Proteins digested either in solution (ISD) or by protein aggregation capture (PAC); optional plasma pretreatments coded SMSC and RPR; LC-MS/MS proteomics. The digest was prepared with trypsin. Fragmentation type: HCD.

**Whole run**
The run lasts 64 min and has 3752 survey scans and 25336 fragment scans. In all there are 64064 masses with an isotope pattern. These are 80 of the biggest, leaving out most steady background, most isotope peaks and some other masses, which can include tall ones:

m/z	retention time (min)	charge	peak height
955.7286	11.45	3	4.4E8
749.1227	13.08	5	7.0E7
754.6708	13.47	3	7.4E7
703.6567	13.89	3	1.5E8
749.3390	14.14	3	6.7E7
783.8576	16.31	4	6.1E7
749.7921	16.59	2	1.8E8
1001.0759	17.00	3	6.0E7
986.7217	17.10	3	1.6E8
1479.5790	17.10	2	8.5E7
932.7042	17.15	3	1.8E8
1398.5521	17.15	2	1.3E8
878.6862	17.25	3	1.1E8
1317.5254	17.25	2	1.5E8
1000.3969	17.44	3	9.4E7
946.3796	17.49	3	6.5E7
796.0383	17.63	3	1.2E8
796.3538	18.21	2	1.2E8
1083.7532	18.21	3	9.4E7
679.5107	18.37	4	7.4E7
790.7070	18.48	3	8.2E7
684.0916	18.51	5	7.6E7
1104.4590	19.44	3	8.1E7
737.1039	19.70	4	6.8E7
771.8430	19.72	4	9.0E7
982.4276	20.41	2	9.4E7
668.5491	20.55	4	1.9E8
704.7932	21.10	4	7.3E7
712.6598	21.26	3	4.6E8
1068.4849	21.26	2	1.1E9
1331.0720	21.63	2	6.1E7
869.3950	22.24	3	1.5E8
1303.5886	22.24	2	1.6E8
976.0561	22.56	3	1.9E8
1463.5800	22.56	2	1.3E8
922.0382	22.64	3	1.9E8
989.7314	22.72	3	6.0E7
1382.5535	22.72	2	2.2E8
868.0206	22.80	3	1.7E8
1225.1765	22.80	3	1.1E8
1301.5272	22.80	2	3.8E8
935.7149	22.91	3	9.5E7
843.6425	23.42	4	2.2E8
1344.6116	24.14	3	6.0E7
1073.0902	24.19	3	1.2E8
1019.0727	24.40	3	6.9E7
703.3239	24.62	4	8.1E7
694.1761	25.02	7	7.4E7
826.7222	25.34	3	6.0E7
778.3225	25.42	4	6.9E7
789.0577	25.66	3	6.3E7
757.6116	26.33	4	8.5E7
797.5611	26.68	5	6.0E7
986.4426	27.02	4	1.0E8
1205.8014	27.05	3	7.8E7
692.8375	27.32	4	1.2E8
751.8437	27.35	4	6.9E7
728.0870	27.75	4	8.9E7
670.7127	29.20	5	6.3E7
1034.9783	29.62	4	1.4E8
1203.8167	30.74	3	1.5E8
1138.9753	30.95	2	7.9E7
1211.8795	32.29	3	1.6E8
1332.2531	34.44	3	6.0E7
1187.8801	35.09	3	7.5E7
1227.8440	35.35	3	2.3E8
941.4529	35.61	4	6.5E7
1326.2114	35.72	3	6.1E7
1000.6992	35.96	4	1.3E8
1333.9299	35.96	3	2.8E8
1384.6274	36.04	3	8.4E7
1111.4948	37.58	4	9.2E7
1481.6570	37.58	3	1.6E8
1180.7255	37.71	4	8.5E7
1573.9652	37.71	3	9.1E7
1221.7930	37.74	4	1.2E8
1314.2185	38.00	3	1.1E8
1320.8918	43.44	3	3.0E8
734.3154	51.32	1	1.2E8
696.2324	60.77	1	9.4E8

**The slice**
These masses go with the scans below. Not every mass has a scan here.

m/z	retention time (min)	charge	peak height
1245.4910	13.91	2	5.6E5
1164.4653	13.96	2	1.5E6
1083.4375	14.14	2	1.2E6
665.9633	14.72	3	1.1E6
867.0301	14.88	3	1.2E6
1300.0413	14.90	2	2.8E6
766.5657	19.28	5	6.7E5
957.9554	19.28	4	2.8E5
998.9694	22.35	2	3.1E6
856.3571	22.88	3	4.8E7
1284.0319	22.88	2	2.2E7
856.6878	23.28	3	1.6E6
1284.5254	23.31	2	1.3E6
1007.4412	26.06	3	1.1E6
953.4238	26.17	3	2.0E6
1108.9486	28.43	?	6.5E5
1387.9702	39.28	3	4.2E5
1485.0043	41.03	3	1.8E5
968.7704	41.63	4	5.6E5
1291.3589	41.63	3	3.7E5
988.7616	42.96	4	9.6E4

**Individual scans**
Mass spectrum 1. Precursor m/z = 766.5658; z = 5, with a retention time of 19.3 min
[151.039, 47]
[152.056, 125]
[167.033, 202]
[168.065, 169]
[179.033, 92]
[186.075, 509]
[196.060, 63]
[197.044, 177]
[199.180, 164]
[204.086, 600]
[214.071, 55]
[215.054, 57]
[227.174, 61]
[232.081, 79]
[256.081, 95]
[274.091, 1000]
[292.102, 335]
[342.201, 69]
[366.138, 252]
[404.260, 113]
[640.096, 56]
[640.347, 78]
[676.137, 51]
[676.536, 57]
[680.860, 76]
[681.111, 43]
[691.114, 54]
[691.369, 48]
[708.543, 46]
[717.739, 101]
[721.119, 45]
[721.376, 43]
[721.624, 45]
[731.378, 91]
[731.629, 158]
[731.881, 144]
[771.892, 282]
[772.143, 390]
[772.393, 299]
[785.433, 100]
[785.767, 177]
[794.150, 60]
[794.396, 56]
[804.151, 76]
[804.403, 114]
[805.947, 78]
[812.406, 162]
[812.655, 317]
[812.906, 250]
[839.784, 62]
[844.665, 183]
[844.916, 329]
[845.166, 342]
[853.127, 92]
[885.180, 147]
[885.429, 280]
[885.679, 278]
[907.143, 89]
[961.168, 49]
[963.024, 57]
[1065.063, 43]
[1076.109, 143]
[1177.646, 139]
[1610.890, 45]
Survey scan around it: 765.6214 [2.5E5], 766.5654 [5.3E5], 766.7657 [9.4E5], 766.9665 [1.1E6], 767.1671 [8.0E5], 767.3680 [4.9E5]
Putative peptide: unassigned

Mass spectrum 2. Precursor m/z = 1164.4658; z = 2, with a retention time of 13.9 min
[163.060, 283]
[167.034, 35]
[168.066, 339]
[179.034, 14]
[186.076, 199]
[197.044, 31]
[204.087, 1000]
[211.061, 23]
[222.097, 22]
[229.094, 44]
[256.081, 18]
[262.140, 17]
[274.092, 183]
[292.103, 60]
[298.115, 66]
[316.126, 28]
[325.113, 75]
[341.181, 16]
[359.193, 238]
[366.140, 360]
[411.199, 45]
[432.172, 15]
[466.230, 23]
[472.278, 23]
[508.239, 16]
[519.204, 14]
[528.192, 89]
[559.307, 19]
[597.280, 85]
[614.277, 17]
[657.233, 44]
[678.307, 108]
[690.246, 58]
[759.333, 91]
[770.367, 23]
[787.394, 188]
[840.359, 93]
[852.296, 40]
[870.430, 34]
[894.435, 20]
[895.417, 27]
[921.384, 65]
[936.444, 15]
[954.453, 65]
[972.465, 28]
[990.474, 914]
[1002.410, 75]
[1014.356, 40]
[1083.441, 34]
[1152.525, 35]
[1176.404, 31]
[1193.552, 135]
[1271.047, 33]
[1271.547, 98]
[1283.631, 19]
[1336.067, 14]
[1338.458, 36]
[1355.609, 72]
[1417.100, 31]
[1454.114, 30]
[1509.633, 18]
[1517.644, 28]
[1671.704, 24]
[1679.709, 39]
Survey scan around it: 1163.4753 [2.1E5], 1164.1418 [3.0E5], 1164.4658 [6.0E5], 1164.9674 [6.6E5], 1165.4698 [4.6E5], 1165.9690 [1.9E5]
Putative peptide: NNSIPDK with an N-glycan of about 1541 Da, composition not settled
Confidence: high, 90%
Peak annotations: 168.07: oxonium HexNAc-2H2O; 186.08: oxonium HexNAc-H2O; 204.09: oxonium HexNAc; 229.09: b2; 262.14: y2; 298.12: b3-H2O; 316.13: b3; 341.18: y3-H2O; 359.19: y3; 366.14: oxonium HexHexNAc; 411.20: b4-H2O; 472.28: y4; 528.19: oxonium Hex2HexNAc; 559.31: y5; 597.28: Y2²⁺; 678.31: Y3²⁺; 759.33: Y4²⁺; 787.39: Y0; 840.36: Y5²⁺; 990.47: Y1; 1193.55: Y2; 1355.61: Y3; 1679.71: Y5

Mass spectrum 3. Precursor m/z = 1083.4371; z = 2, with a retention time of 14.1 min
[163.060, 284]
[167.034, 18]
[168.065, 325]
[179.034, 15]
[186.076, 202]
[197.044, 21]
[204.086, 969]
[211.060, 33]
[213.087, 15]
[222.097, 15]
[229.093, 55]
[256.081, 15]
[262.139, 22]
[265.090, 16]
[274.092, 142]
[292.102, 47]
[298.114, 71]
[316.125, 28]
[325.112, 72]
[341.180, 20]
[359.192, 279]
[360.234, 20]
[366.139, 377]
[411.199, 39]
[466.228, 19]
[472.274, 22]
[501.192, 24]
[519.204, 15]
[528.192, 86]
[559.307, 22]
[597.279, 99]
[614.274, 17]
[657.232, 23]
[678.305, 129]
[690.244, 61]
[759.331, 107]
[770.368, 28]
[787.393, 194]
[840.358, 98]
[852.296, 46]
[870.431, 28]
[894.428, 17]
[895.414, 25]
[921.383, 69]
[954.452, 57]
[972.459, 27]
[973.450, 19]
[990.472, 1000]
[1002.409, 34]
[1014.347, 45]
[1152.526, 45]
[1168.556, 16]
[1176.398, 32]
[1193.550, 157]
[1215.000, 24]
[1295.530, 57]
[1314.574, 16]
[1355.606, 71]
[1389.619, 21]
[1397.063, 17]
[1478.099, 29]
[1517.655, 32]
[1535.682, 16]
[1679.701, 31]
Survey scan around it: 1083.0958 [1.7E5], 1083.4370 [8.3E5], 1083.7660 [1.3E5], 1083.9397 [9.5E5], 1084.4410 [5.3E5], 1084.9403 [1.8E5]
Putative peptide: NNSIPDK carrying about 1378 Da of N-glycan of unsettled composition
Confidence: high, 90%
Peak annotations: 168.07: oxonium HexNAc-2H2O; 186.08: oxonium HexNAc-H2O; 204.09: oxonium HexNAc; 213.09: int(PD); 229.09: b2; 262.14: y2; 298.11: b3-H2O; 316.13: b3; 341.18: y3-H2O; 359.19: y3; 366.14: oxonium HexHexNAc; 411.20: b4-H2O; 472.27: y4; 528.19: oxonium Hex2HexNAc; 559.31: y5; 597.28: Y2²⁺; 678.31: Y3²⁺; 759.33: Y4²⁺; 787.39: Y0; 840.36: Y5²⁺; 990.47: Y1; 1193.55: Y2; 1355.61: Y3; 1517.66: Y4; 1679.70: Y5

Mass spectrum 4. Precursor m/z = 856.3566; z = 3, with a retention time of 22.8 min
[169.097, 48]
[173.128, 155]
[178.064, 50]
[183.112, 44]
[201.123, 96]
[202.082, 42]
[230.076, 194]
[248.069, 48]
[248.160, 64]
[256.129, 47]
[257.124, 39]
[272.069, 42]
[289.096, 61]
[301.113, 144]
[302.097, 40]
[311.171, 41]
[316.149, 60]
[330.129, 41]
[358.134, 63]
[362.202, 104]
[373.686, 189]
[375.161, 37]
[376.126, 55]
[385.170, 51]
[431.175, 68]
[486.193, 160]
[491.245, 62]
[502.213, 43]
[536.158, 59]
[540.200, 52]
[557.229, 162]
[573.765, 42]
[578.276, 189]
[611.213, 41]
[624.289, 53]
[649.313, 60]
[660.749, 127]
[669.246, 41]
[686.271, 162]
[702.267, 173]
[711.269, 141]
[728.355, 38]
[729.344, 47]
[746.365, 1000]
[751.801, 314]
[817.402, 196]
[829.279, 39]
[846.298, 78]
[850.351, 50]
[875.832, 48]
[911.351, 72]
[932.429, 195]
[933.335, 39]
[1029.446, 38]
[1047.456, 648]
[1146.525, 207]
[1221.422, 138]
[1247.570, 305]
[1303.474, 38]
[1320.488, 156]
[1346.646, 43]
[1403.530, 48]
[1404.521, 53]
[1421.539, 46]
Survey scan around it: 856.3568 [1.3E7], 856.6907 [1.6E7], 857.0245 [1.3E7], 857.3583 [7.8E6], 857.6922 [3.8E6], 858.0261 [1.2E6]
Putative peptide: NDAGQAEC(cam)SC(cam)QVTVDDAPASENTK
Confidence: very high, 99%
Peak annotations: 169.10: int(AP); 173.13: int(VT-CO); 183.11: int(VT-H2O); 201.12: int(VT); 202.08: a2; 230.08: b2; 248.07: int(C(cam)S); 248.16: y2; 256.13: int(PAS); 257.12: int(AGQ); 289.10: int(C(cam)Q); 301.11: b3; 302.10: int(DDA); 316.15: int(TVD); 330.13: int(VDD); 358.13: b4; 362.20: y3; 373.69: y7²⁺; 376.13: int(SC(cam)Q); 385.17: int(PASE); 431.18: int(TVDD); 486.19: b5; 491.25: y4; 536.16: int(C(cam)SC(cam)Q); 540.20: b6-NH3; 557.23: b6; 573.77: y11²⁺; 578.28: y5; 624.29: y12²⁺; 649.31: y6; 669.25: b7-NH3; 686.27: b7; 728.36: y7-H2O; 729.34: y7-NH3; 746.37: y7; 817.40: y8; 829.28: b8-NH3; 846.30: b8; 850.35: parent-H2O³⁺; 932.43: y9; 933.34: b9; 1029.45: y10-H2O; 1047.46: y10; 1146.53: y11; 1221.42: b11; 1247.57: y12; 1303.47: b12-NH3; 1320.49: b12; 1346.65: y13; 1403.53: b13-H2O; 1404.52: b13-NH3; 1421.54: b13

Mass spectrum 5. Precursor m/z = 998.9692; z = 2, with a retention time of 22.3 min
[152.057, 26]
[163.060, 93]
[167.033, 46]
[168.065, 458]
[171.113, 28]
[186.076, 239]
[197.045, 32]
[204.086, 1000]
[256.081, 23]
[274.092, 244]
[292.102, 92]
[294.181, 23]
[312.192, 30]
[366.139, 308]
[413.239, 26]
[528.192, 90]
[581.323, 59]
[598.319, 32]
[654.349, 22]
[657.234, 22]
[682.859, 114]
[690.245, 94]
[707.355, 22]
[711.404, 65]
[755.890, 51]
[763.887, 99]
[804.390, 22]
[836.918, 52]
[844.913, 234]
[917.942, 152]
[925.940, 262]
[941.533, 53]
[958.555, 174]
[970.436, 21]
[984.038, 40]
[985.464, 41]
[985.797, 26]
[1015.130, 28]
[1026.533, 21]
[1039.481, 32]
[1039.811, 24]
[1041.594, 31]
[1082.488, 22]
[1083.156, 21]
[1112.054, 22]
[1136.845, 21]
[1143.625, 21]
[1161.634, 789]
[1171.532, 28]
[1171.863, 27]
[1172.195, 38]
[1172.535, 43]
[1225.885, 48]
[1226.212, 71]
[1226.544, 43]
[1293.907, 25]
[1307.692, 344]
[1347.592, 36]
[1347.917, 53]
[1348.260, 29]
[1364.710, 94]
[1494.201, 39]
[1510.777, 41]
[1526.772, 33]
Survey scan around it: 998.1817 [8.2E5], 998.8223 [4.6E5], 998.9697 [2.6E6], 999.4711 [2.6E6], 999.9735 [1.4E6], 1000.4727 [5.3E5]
Putative peptide: TPLTANITK, glycosylated (about 1038 Da of glycan, composition uncertain)
Confidence: high, 90%
Peak annotations: 168.07: oxonium HexNAc-2H2O; 171.11: a2; 186.08: oxonium HexNAc-H2O; 204.09: oxonium HexNAc; 294.18: b3-H2O; 312.19: b3; 366.14: oxonium HexHexNAc; 413.24: b4; 528.19: oxonium Hex2HexNAc; 581.32: Y1²⁺; 598.32: b6; 654.35: Y1+Fuc²⁺; 682.86: Y2²⁺; 711.40: b7; 755.89: Y2+Fuc²⁺; 763.89: Y3²⁺; 844.91: Y4²⁺; 925.94: Y5²⁺; 958.56: Y0; 1161.63: Y1; 1307.69: Y1+Fuc; 1364.71: Y2; 1510.78: Y2+Fuc; 1526.77: Y3

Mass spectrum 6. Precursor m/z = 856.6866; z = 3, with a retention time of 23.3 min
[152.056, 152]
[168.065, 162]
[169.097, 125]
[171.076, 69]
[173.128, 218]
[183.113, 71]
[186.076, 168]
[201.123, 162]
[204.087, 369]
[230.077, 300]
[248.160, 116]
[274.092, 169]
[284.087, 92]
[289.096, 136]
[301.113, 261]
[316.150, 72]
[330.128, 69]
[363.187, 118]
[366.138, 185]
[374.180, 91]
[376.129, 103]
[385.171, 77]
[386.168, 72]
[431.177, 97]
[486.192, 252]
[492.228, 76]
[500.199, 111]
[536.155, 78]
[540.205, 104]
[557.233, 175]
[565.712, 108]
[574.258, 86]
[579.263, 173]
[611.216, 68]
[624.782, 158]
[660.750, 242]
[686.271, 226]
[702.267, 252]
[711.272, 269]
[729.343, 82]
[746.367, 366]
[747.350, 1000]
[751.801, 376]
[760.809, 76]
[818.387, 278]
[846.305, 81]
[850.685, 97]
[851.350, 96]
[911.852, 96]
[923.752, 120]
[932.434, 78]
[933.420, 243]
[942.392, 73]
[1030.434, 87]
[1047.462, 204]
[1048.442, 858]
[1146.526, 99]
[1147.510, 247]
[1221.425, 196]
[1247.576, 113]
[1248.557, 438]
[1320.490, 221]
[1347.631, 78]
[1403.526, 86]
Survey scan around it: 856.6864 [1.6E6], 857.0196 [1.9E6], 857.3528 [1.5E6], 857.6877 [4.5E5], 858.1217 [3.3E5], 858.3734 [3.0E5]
Relative to scan 4, the neutral mass is about 0.99 Da heavier. Shared peaks include that scan's b3, b5, b6, b7, b8, b11, b12 and y2. Moved by the same mass, divided by the ion's charge: scan 4's y3 to 363.19, y4 to 492.23, y5 to 579.26, y7 to 747.35, y7²⁺ to 374.18.
Putative peptide: NDAGQAEC(cam)SC(cam)QVTVDDAPASEN(deam)TK
Confidence: very high, 99%
Peak annotations: 169.10: int(AP); 173.13: int(VT-CO); 183.11: int(VT-H2O); 201.12: int(VT); 230.08: b2; 248.16: y2; 284.09: b3-NH3; 289.10: int(C(cam)Q); 301.11: b3; 316.15: int(TVD); 330.13: int(VDD); 363.19: y3; 374.18: y7²⁺; 376.13: int(SC(cam)Q); 385.17: int(PASE); 386.17: int(GQAE); 431.18: int(TVDD); 486.19: b5; 492.23: y4; 500.20: int(PASEN(deam)); 536.16: int(C(cam)SC(cam)Q); 540.21: b6-NH3; 557.23: b6; 574.26: y11²⁺; 579.26: y5; 624.78: y12²⁺; 686.27: b7; 729.34: y7-H2O; 747.35: y7; 818.39: y8; 846.31: b8; 850.69: parent-H2O³⁺; 933.42: y9; 1030.43: y10-H2O; 1048.44: y10; 1147.51: y11; 1221.43: b11; 1248.56: y12; 1320.49: b12; 1347.63: y13; 1403.53: b13-H2O

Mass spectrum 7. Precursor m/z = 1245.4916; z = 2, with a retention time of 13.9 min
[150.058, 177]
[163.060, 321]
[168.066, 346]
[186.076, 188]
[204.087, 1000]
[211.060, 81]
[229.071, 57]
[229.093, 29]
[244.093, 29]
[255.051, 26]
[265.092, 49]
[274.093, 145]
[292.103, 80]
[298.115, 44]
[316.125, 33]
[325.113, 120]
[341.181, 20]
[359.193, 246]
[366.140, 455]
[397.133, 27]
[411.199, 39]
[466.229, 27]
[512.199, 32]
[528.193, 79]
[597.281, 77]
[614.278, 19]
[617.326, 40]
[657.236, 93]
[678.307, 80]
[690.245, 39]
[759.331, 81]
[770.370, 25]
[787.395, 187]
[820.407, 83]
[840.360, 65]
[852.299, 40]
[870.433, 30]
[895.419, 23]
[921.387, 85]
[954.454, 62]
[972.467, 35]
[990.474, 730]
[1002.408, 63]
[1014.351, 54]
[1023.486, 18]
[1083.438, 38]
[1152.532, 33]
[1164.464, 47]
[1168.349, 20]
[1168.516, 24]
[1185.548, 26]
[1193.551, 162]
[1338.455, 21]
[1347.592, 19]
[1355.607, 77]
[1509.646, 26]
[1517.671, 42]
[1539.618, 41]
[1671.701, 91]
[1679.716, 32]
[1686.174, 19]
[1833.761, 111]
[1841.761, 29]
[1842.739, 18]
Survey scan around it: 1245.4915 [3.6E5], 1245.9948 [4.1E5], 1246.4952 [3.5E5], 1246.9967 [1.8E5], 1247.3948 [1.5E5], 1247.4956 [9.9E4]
Putative peptide: NNSIPDK with an N-glycan of about 1703 Da, composition not settled
Confidence: high, 90%
Peak annotations: 168.07: oxonium HexNAc-2H2O; 186.08: oxonium HexNAc-H2O; 204.09: oxonium HexNAc; 229.09: b2; 298.12: b3-H2O; 316.13: b3; 341.18: y3-H2O; 359.19: y3; 366.14: oxonium HexHexNAc; 411.20: b4-H2O; 528.19: oxonium Hex2HexNAc; 597.28: Y2²⁺; 678.31: Y3²⁺; 759.33: Y4²⁺; 787.40: Y0; 840.36: Y5²⁺; 990.47: Y1; 1193.55: Y2; 1355.61: Y3; 1517.67: Y4; 1679.72: Y5

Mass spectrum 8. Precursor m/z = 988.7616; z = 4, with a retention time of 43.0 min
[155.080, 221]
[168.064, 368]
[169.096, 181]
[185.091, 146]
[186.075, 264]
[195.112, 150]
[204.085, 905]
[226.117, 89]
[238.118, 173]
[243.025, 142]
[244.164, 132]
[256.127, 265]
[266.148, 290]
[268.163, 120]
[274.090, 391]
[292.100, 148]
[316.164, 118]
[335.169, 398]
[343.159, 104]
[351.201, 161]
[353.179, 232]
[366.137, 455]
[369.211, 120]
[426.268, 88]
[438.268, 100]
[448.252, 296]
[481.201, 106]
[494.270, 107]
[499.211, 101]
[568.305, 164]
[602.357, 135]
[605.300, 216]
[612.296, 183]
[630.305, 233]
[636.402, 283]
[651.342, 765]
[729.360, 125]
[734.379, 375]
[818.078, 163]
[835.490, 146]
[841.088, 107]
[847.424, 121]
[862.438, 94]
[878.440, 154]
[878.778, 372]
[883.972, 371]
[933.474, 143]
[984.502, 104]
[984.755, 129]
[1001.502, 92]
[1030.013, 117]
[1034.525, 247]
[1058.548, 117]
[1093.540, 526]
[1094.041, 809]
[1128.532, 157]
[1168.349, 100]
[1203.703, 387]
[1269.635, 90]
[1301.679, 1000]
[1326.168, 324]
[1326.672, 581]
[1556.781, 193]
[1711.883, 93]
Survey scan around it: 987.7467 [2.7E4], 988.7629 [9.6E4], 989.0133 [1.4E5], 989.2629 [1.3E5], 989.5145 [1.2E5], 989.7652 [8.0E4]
Putative peptide: SPASSSLPAFLPTTHSPPGPQQPPASLPGLTAQPLLS(ph)PK
Confidence: high, 85%
Peak annotations: 155.08: int(PG); 169.10: int(PA); 185.09: b2; 195.11: int(PP); 226.12: int(PQ); 238.12: b3-H2O; 244.16: y2; 256.13: b3; 266.15: int(PPA); 268.16: int(LPG); 316.16: int(PAF); 343.16: b4; 353.18: int(PPAS); 369.21: int(SLPA); 426.27: y4-H3PO4; 499.21: b6-H2O; 568.31: int(PGLTAQ); 602.36: y12-H3PO4²⁺; 605.30: int(PPGPQQ); 612.30: b7-H2O; 630.31: b7; 636.40: y6-H3PO4; 651.34: y12²⁺; 734.38: y6; 862.44: y7; 883.97: y17²⁺; 933.47: y8; 984.50: parent-NH3⁴⁺; 984.76: parent-NH3⁴⁺ 13C; 1034.53: y9; 1058.55: b11; 1093.54: b22²⁺; 1094.04: b22²⁺ 13C; 1203.70: y12-H3PO4; 1269.64: b26²⁺; 1301.68: y12; 1326.17: b27²⁺; 1326.67: b27²⁺ 13C

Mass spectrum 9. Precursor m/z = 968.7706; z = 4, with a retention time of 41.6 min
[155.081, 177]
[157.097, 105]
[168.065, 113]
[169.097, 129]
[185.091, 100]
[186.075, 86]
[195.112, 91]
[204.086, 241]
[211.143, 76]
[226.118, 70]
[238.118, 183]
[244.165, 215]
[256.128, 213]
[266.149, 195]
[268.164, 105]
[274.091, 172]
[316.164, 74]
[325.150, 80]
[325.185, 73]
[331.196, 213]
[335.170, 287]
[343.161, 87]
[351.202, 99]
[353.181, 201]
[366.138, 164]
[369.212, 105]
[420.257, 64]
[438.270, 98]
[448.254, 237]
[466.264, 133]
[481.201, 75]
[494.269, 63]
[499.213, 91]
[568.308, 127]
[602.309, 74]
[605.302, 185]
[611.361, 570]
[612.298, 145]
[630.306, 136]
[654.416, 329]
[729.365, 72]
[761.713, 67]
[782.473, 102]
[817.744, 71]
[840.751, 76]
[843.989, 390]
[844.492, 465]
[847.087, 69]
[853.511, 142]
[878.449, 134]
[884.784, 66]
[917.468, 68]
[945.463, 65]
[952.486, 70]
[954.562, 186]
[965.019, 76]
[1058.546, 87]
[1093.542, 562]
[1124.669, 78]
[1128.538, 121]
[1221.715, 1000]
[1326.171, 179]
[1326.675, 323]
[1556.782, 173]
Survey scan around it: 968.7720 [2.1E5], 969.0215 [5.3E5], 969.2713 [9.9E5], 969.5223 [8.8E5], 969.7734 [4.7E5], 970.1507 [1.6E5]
Compared with scan 8, this peptide measures about 79.96 Da lighter. The peaks in common include that scan's b2, b3, b4, b7, b11, b22²⁺, b27²⁺ and y2. Shifted by that mass: scan 8's y6 to 654.42, y7 to 782.47, y8 to 853.51, y9 to 954.56, y12 to 1221.72.
Putative peptide: SPASSSLPAFLPTTHSPPGPQQPPASLPGLTAQPLLSPK
Confidence: high, 90%
Peak annotations: 155.08: int(PG); 157.10: a2; 169.10: int(PA); 185.09: b2; 195.11: int(PP); 211.14: int(LP); 226.12: int(PQ); 238.12: b3-H2O; 244.17: y2; 256.13: b3; 266.15: int(PPA); 268.16: int(LPG); 316.16: int(PAF); 325.15: b4-H2O; 331.20: y3; 343.16: b4; 353.18: int(PPAS); 369.21: int(SLPA); 466.26: int(PPASL); 499.21: b6-H2O; 568.31: int(PGLTAQ); 602.31: a7; 605.30: int(PPGPQQ); 611.36: y12²⁺; 612.30: b7-H2O; 630.31: b7; 654.42: y6; 782.47: y7; 843.99: y17²⁺; 844.49: y17²⁺ 13C; 853.51: y8; 917.47: a10; 945.46: b10; 954.56: y9; 1058.55: b11; 1093.54: b22²⁺; 1124.67: y11; 1221.72: y12; 1326.17: b27²⁺; 1326.68: b27²⁺ 13C

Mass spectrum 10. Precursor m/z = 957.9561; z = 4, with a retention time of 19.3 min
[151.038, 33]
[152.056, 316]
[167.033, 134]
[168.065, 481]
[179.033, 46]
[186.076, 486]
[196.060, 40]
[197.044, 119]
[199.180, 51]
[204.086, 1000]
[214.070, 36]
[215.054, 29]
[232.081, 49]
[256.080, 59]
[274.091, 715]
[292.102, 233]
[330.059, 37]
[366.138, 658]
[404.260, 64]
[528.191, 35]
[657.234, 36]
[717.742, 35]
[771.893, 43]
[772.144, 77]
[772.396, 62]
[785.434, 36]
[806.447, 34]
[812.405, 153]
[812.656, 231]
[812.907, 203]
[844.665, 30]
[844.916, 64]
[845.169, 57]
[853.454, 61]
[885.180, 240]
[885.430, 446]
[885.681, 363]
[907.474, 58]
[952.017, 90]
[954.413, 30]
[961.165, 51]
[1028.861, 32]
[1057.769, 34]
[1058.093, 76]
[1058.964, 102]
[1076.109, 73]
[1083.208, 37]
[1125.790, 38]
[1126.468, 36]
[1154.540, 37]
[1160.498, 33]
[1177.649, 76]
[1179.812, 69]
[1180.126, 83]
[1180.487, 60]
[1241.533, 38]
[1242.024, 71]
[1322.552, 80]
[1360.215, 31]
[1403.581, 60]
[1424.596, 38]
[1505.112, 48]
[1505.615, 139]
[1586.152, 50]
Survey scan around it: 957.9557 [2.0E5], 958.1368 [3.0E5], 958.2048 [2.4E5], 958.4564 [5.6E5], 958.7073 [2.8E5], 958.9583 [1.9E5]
Putative peptide: unknown

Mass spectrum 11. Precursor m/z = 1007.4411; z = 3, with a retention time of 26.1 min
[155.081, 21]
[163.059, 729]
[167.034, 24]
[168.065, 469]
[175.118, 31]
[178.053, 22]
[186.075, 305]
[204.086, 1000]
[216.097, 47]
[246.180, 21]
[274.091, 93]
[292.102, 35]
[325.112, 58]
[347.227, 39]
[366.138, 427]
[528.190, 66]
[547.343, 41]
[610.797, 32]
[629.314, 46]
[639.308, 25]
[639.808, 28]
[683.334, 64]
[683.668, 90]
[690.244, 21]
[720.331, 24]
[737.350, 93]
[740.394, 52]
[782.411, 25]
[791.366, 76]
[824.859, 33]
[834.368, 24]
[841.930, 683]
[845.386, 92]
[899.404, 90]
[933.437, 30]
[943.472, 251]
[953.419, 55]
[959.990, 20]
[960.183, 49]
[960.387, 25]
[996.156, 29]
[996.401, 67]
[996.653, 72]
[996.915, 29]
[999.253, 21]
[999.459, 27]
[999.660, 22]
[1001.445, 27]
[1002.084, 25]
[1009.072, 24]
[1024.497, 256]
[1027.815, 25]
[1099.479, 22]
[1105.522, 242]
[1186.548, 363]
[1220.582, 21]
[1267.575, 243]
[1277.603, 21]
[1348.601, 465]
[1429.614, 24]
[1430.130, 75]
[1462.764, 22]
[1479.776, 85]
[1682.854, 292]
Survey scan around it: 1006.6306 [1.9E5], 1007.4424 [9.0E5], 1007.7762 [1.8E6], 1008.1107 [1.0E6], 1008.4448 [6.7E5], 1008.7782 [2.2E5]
Putative peptide: SQNDKFNVSLTVK plus an N-glycan near 1541 Da; its composition is open
Confidence: high, 90%
Peak annotations: 168.07: oxonium HexNAc-2H2O; 186.08: oxonium HexNAc-H2O; 204.09: oxonium HexNAc; 216.10: b2; 246.18: y2; 347.23: y3; 366.14: oxonium HexHexNAc; 528.19: oxonium Hex2HexNAc; 547.34: y5; 629.31: Y2³⁺; 683.33: Y3³⁺; 683.67: Y3³⁺ 13C; 720.33: b6; 737.35: Y4³⁺; 740.39: Y0²⁺; 791.37: Y5³⁺; 834.37: b7; 841.93: Y1²⁺; 933.44: b8; 943.47: Y2²⁺; 1024.50: Y3²⁺; 1105.52: Y4²⁺; 1186.55: Y5²⁺; 1479.78: Y0; 1682.85: Y1

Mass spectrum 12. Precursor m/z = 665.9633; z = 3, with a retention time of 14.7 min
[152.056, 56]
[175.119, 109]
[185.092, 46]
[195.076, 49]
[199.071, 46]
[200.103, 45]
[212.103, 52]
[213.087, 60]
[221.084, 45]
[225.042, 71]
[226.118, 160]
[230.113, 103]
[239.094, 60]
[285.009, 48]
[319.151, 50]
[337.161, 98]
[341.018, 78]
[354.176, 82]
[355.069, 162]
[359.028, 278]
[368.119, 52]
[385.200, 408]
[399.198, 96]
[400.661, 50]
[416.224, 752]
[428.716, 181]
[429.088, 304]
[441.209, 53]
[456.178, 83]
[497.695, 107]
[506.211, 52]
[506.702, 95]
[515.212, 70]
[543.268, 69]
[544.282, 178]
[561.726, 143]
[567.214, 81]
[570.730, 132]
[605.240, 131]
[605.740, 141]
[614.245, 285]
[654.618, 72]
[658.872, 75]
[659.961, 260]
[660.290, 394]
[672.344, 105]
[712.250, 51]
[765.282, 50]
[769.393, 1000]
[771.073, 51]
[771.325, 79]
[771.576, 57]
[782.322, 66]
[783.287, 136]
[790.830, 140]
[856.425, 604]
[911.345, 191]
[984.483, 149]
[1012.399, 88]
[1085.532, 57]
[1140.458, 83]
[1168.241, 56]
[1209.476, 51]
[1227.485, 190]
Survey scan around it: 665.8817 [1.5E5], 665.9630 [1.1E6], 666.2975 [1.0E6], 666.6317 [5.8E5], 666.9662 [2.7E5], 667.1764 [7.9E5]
Putative peptide: AQHN(deam)DSEQTQSPQQPGSR
Confidence: high, 95%
Peak annotations: 175.12: y1; 185.09: int(SP); 200.10: b2; 212.10: int(QT-H2O); 226.12: int(PQ); 230.11: int(QT); 319.15: b3-H2O; 337.16: b3; 354.18: int(PQQ); 368.12: int(HN(deam)D); 385.20: y7²⁺; 399.20: y4-NH3; 416.22: y4; 428.72: y8²⁺; 441.21: int(QSPQ); 456.18: b8²⁺; 497.70: b9-H2O²⁺; 506.70: b9²⁺; 543.27: y10²⁺; 544.28: y5; 561.73: b10-H2O²⁺; 567.21: b5; 570.73: b10²⁺; 605.24: b11-H2O²⁺; 605.74: b11-H2O²⁺ 13C; 614.25: b11²⁺; 659.96: parent-H2O³⁺; 660.29: parent-NH3³⁺; 672.34: y6; 765.28: b7-H2O; 769.39: y7; 782.32: b14-NH3²⁺; 783.29: b7; 790.83: b14²⁺; 856.43: y8; 911.35: b8; 984.48: y9; 1012.40: b9; 1085.53: y10; 1140.46: b10; 1209.48: b11-H2O; 1227.49: b11

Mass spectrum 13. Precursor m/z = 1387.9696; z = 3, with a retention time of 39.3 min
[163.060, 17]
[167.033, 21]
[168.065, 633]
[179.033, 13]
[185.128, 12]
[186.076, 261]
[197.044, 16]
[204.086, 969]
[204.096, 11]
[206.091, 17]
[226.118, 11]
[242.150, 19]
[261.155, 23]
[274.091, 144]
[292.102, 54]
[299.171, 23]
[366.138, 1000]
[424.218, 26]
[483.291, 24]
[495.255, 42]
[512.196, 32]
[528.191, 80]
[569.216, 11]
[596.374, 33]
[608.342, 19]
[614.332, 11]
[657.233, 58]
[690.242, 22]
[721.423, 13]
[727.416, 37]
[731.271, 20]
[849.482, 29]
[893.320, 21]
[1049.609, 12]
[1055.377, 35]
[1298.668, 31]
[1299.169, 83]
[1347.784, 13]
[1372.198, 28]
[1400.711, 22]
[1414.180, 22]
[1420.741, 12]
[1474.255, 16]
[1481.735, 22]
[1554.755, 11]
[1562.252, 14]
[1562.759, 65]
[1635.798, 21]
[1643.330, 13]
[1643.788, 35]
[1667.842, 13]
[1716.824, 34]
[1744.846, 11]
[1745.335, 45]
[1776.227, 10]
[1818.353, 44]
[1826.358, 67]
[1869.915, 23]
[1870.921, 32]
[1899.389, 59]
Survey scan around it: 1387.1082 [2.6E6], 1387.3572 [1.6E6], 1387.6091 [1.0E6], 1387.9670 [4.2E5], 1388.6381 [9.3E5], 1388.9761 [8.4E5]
Putative peptide: AIIQGLMPDQNYTVQIIAYNK carrying about 1769 Da of N-glycan of unsettled composition
Confidence: high, 90%
Peak annotations: 168.07: oxonium HexNAc-2H2O; 185.13: b2; 186.08: oxonium HexNAc-H2O; 204.09: oxonium HexNAc; 242.15: int(IQ); 261.16: y2; 299.17: int(IQG); 366.14: oxonium HexHexNAc; 424.22: y3; 483.29: b5; 495.26: y4; 512.20: oxonium HexHexNAcFuc; 528.19: oxonium Hex2HexNAc; 596.37: b6; 608.34: y5; 721.42: y6; 727.42: b7; 849.48: y7; 1298.67: Y1²⁺; 1299.17: Y1²⁺ 13C; 1562.25: Y4²⁺

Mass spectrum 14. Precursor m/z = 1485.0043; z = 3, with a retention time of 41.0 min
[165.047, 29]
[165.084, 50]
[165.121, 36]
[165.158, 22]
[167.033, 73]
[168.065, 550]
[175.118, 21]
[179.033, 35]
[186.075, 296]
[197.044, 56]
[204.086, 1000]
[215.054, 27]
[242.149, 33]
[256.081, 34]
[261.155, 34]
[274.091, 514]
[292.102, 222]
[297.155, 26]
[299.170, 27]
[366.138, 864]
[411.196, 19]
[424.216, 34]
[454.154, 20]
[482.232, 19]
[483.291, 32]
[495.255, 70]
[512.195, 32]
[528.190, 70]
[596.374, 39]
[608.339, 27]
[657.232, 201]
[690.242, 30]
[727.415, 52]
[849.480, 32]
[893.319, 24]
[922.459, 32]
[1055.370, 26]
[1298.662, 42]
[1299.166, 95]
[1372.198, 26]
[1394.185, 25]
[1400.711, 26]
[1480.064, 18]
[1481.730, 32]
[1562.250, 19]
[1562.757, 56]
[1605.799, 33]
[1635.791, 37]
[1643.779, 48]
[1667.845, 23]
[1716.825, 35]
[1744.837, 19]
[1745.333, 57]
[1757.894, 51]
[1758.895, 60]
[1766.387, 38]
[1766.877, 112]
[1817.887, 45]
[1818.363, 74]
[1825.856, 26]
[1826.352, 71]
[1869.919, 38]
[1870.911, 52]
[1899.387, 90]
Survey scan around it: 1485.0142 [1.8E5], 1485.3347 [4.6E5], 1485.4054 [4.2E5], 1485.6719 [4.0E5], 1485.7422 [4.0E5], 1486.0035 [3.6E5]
Putative peptide: AIIQGLMPDQN(HexNAc4Hex5Fuc1NeuAc1)YTVQIIAYNK
Confidence: high, 90%
Peak annotations: 168.07: oxonium HexNAc-2H2O; 186.08: oxonium HexNAc-H2O; 204.09: oxonium HexNAc; 242.15: int(IQ); 261.16: y2; 274.09: oxonium NeuAc-H2O; 292.10: oxonium NeuAc; 299.17: int(IQG); 366.14: oxonium HexHexNAc; 424.22: y3; 483.29: b5; 495.26: y4; 512.20: oxonium HexHexNAcFuc; 528.19: oxonium Hex2HexNAc; 596.37: b6; 608.34: y5; 657.23: oxonium HexHexNAcNeuAc; 727.42: b7; 849.48: y7; 922.46: b9-NH3; 1298.66: Y1²⁺; 1299.17: Y1²⁺ 13C; 1562.25: Y4²⁺; 1562.76: Y4²⁺ 13C

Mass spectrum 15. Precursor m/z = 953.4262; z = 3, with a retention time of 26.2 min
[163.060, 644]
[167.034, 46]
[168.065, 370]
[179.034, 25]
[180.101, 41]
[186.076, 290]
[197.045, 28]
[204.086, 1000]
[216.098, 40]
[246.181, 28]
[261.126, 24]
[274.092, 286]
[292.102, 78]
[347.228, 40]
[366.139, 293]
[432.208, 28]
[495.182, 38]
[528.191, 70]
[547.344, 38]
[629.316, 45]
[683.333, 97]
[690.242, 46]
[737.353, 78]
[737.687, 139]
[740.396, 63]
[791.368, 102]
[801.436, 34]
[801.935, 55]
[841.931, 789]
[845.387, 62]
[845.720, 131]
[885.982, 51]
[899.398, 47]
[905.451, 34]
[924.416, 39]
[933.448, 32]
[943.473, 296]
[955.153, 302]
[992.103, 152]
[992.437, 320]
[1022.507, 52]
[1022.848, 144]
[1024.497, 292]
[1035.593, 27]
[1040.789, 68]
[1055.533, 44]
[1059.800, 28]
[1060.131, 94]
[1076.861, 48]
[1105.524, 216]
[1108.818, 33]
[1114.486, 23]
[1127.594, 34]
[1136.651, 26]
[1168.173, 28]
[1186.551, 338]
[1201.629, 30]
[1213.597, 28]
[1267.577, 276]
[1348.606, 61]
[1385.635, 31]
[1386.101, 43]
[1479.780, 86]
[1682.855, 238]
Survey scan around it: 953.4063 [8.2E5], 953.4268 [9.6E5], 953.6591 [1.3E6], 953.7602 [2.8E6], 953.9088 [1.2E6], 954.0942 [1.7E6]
Putative peptide: SQNDKFNVSLTVK with an N-glycan of about 1378 Da, composition not settled
Confidence: high, 90%
Peak annotations: 168.07: oxonium HexNAc-2H2O; 186.08: oxonium HexNAc-H2O; 204.09: oxonium HexNAc; 216.10: b2; 246.18: y2; 347.23: y3; 366.14: oxonium HexHexNAc; 528.19: oxonium Hex2HexNAc; 547.34: y5; 629.32: Y2³⁺; 683.33: Y3³⁺; 737.35: Y4³⁺; 737.69: Y4³⁺ 13C; 740.40: Y0²⁺; 791.37: Y5³⁺; 841.93: Y1²⁺; 905.45: a8; 933.45: b8; 943.47: Y2²⁺; 1024.50: Y3²⁺; 1105.52: Y4²⁺; 1186.55: Y5²⁺; 1479.78: Y0; 1682.86: Y1

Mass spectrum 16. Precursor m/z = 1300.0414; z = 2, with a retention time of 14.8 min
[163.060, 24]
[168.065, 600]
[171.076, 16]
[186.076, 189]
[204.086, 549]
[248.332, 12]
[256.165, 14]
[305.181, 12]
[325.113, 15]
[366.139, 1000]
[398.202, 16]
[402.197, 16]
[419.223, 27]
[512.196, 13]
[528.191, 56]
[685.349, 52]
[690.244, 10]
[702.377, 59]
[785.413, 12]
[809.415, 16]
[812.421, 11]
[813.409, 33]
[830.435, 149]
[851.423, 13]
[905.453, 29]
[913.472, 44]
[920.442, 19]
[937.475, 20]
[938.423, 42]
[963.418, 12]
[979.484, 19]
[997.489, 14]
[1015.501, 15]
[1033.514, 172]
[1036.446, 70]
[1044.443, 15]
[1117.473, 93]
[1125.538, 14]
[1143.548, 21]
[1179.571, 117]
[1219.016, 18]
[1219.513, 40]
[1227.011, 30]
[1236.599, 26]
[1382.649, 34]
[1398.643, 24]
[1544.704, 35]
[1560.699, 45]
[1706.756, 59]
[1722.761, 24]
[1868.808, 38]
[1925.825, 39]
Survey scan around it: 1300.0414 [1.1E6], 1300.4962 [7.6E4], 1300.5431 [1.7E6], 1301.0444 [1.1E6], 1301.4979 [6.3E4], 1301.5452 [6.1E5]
Putative peptide: GAPGINGTK carrying about 1785 Da of N-glycan of unsettled composition
Confidence: high, 90%
Peak annotations: 168.07: oxonium HexNAc-2H2O; 186.08: oxonium HexNAc-H2O; 204.09: oxonium HexNAc; 305.18: y3; 366.14: oxonium HexHexNAc; 402.20: y4-NH3; 419.22: y4; 528.19: oxonium Hex2HexNAc; 1382.65: Y3; 1544.70: Y4; 1706.76: Y5

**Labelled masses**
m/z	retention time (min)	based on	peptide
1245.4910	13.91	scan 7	NNSIPDK with an N-glycan of about 1703 Da, composition not settled
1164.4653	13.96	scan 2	NNSIPDK carrying about 1541 Da of N-glycan of unsettled composition
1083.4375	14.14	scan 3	NNSIPDK, glycosylated (about 1378 Da of glycan, composition uncertain)
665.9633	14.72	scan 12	AQHN(deam)DSEQTQSPQQPGSR
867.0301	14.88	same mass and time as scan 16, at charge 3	GAPGINGTK, glycosylated (about 1785 Da of glycan, composition uncertain)
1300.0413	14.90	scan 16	GAPGINGTK with an N-glycan of about 1785 Da, composition not settled
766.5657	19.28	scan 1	unknown
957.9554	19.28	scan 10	unknown
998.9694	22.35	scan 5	TPLTANITK plus an N-glycan near 1038 Da; its composition is open
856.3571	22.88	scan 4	NDAGQAEC(cam)SC(cam)QVTVDDAPASENTK
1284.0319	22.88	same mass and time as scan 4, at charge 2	NDAGQAEC(cam)SC(cam)QVTVDDAPASENTK
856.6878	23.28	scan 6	NDAGQAEC(cam)SC(cam)QVTVDDAPASEN(deam)TK
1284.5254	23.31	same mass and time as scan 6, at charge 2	NDAGQAEC(cam)SC(cam)QVTVDDAPASEN(deam)TK
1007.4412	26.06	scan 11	SQNDKFNVSLTVK plus an N-glycan near 1541 Da; its composition is open
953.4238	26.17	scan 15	SQNDKFNVSLTVK, glycosylated (about 1378 Da of glycan, composition uncertain)
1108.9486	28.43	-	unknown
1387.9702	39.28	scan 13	AIIQGLMPDQNYTVQIIAYNK, glycosylated (about 1769 Da of glycan, composition uncertain)
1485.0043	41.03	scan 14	AIIQGLMPDQN(HexNAc4Hex5Fuc1NeuAc1)YTVQIIAYNK
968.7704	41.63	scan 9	SPASSSLPAFLPTTHSPPGPQQPPASLPGLTAQPLLSPK
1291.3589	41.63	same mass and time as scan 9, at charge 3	SPASSSLPAFLPTTHSPPGPQQPPASLPGLTAQPLLSPK
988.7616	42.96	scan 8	SPASSSLPAFLPTTHSPPGPQQPPASLPGLTAQPLLS(ph)PK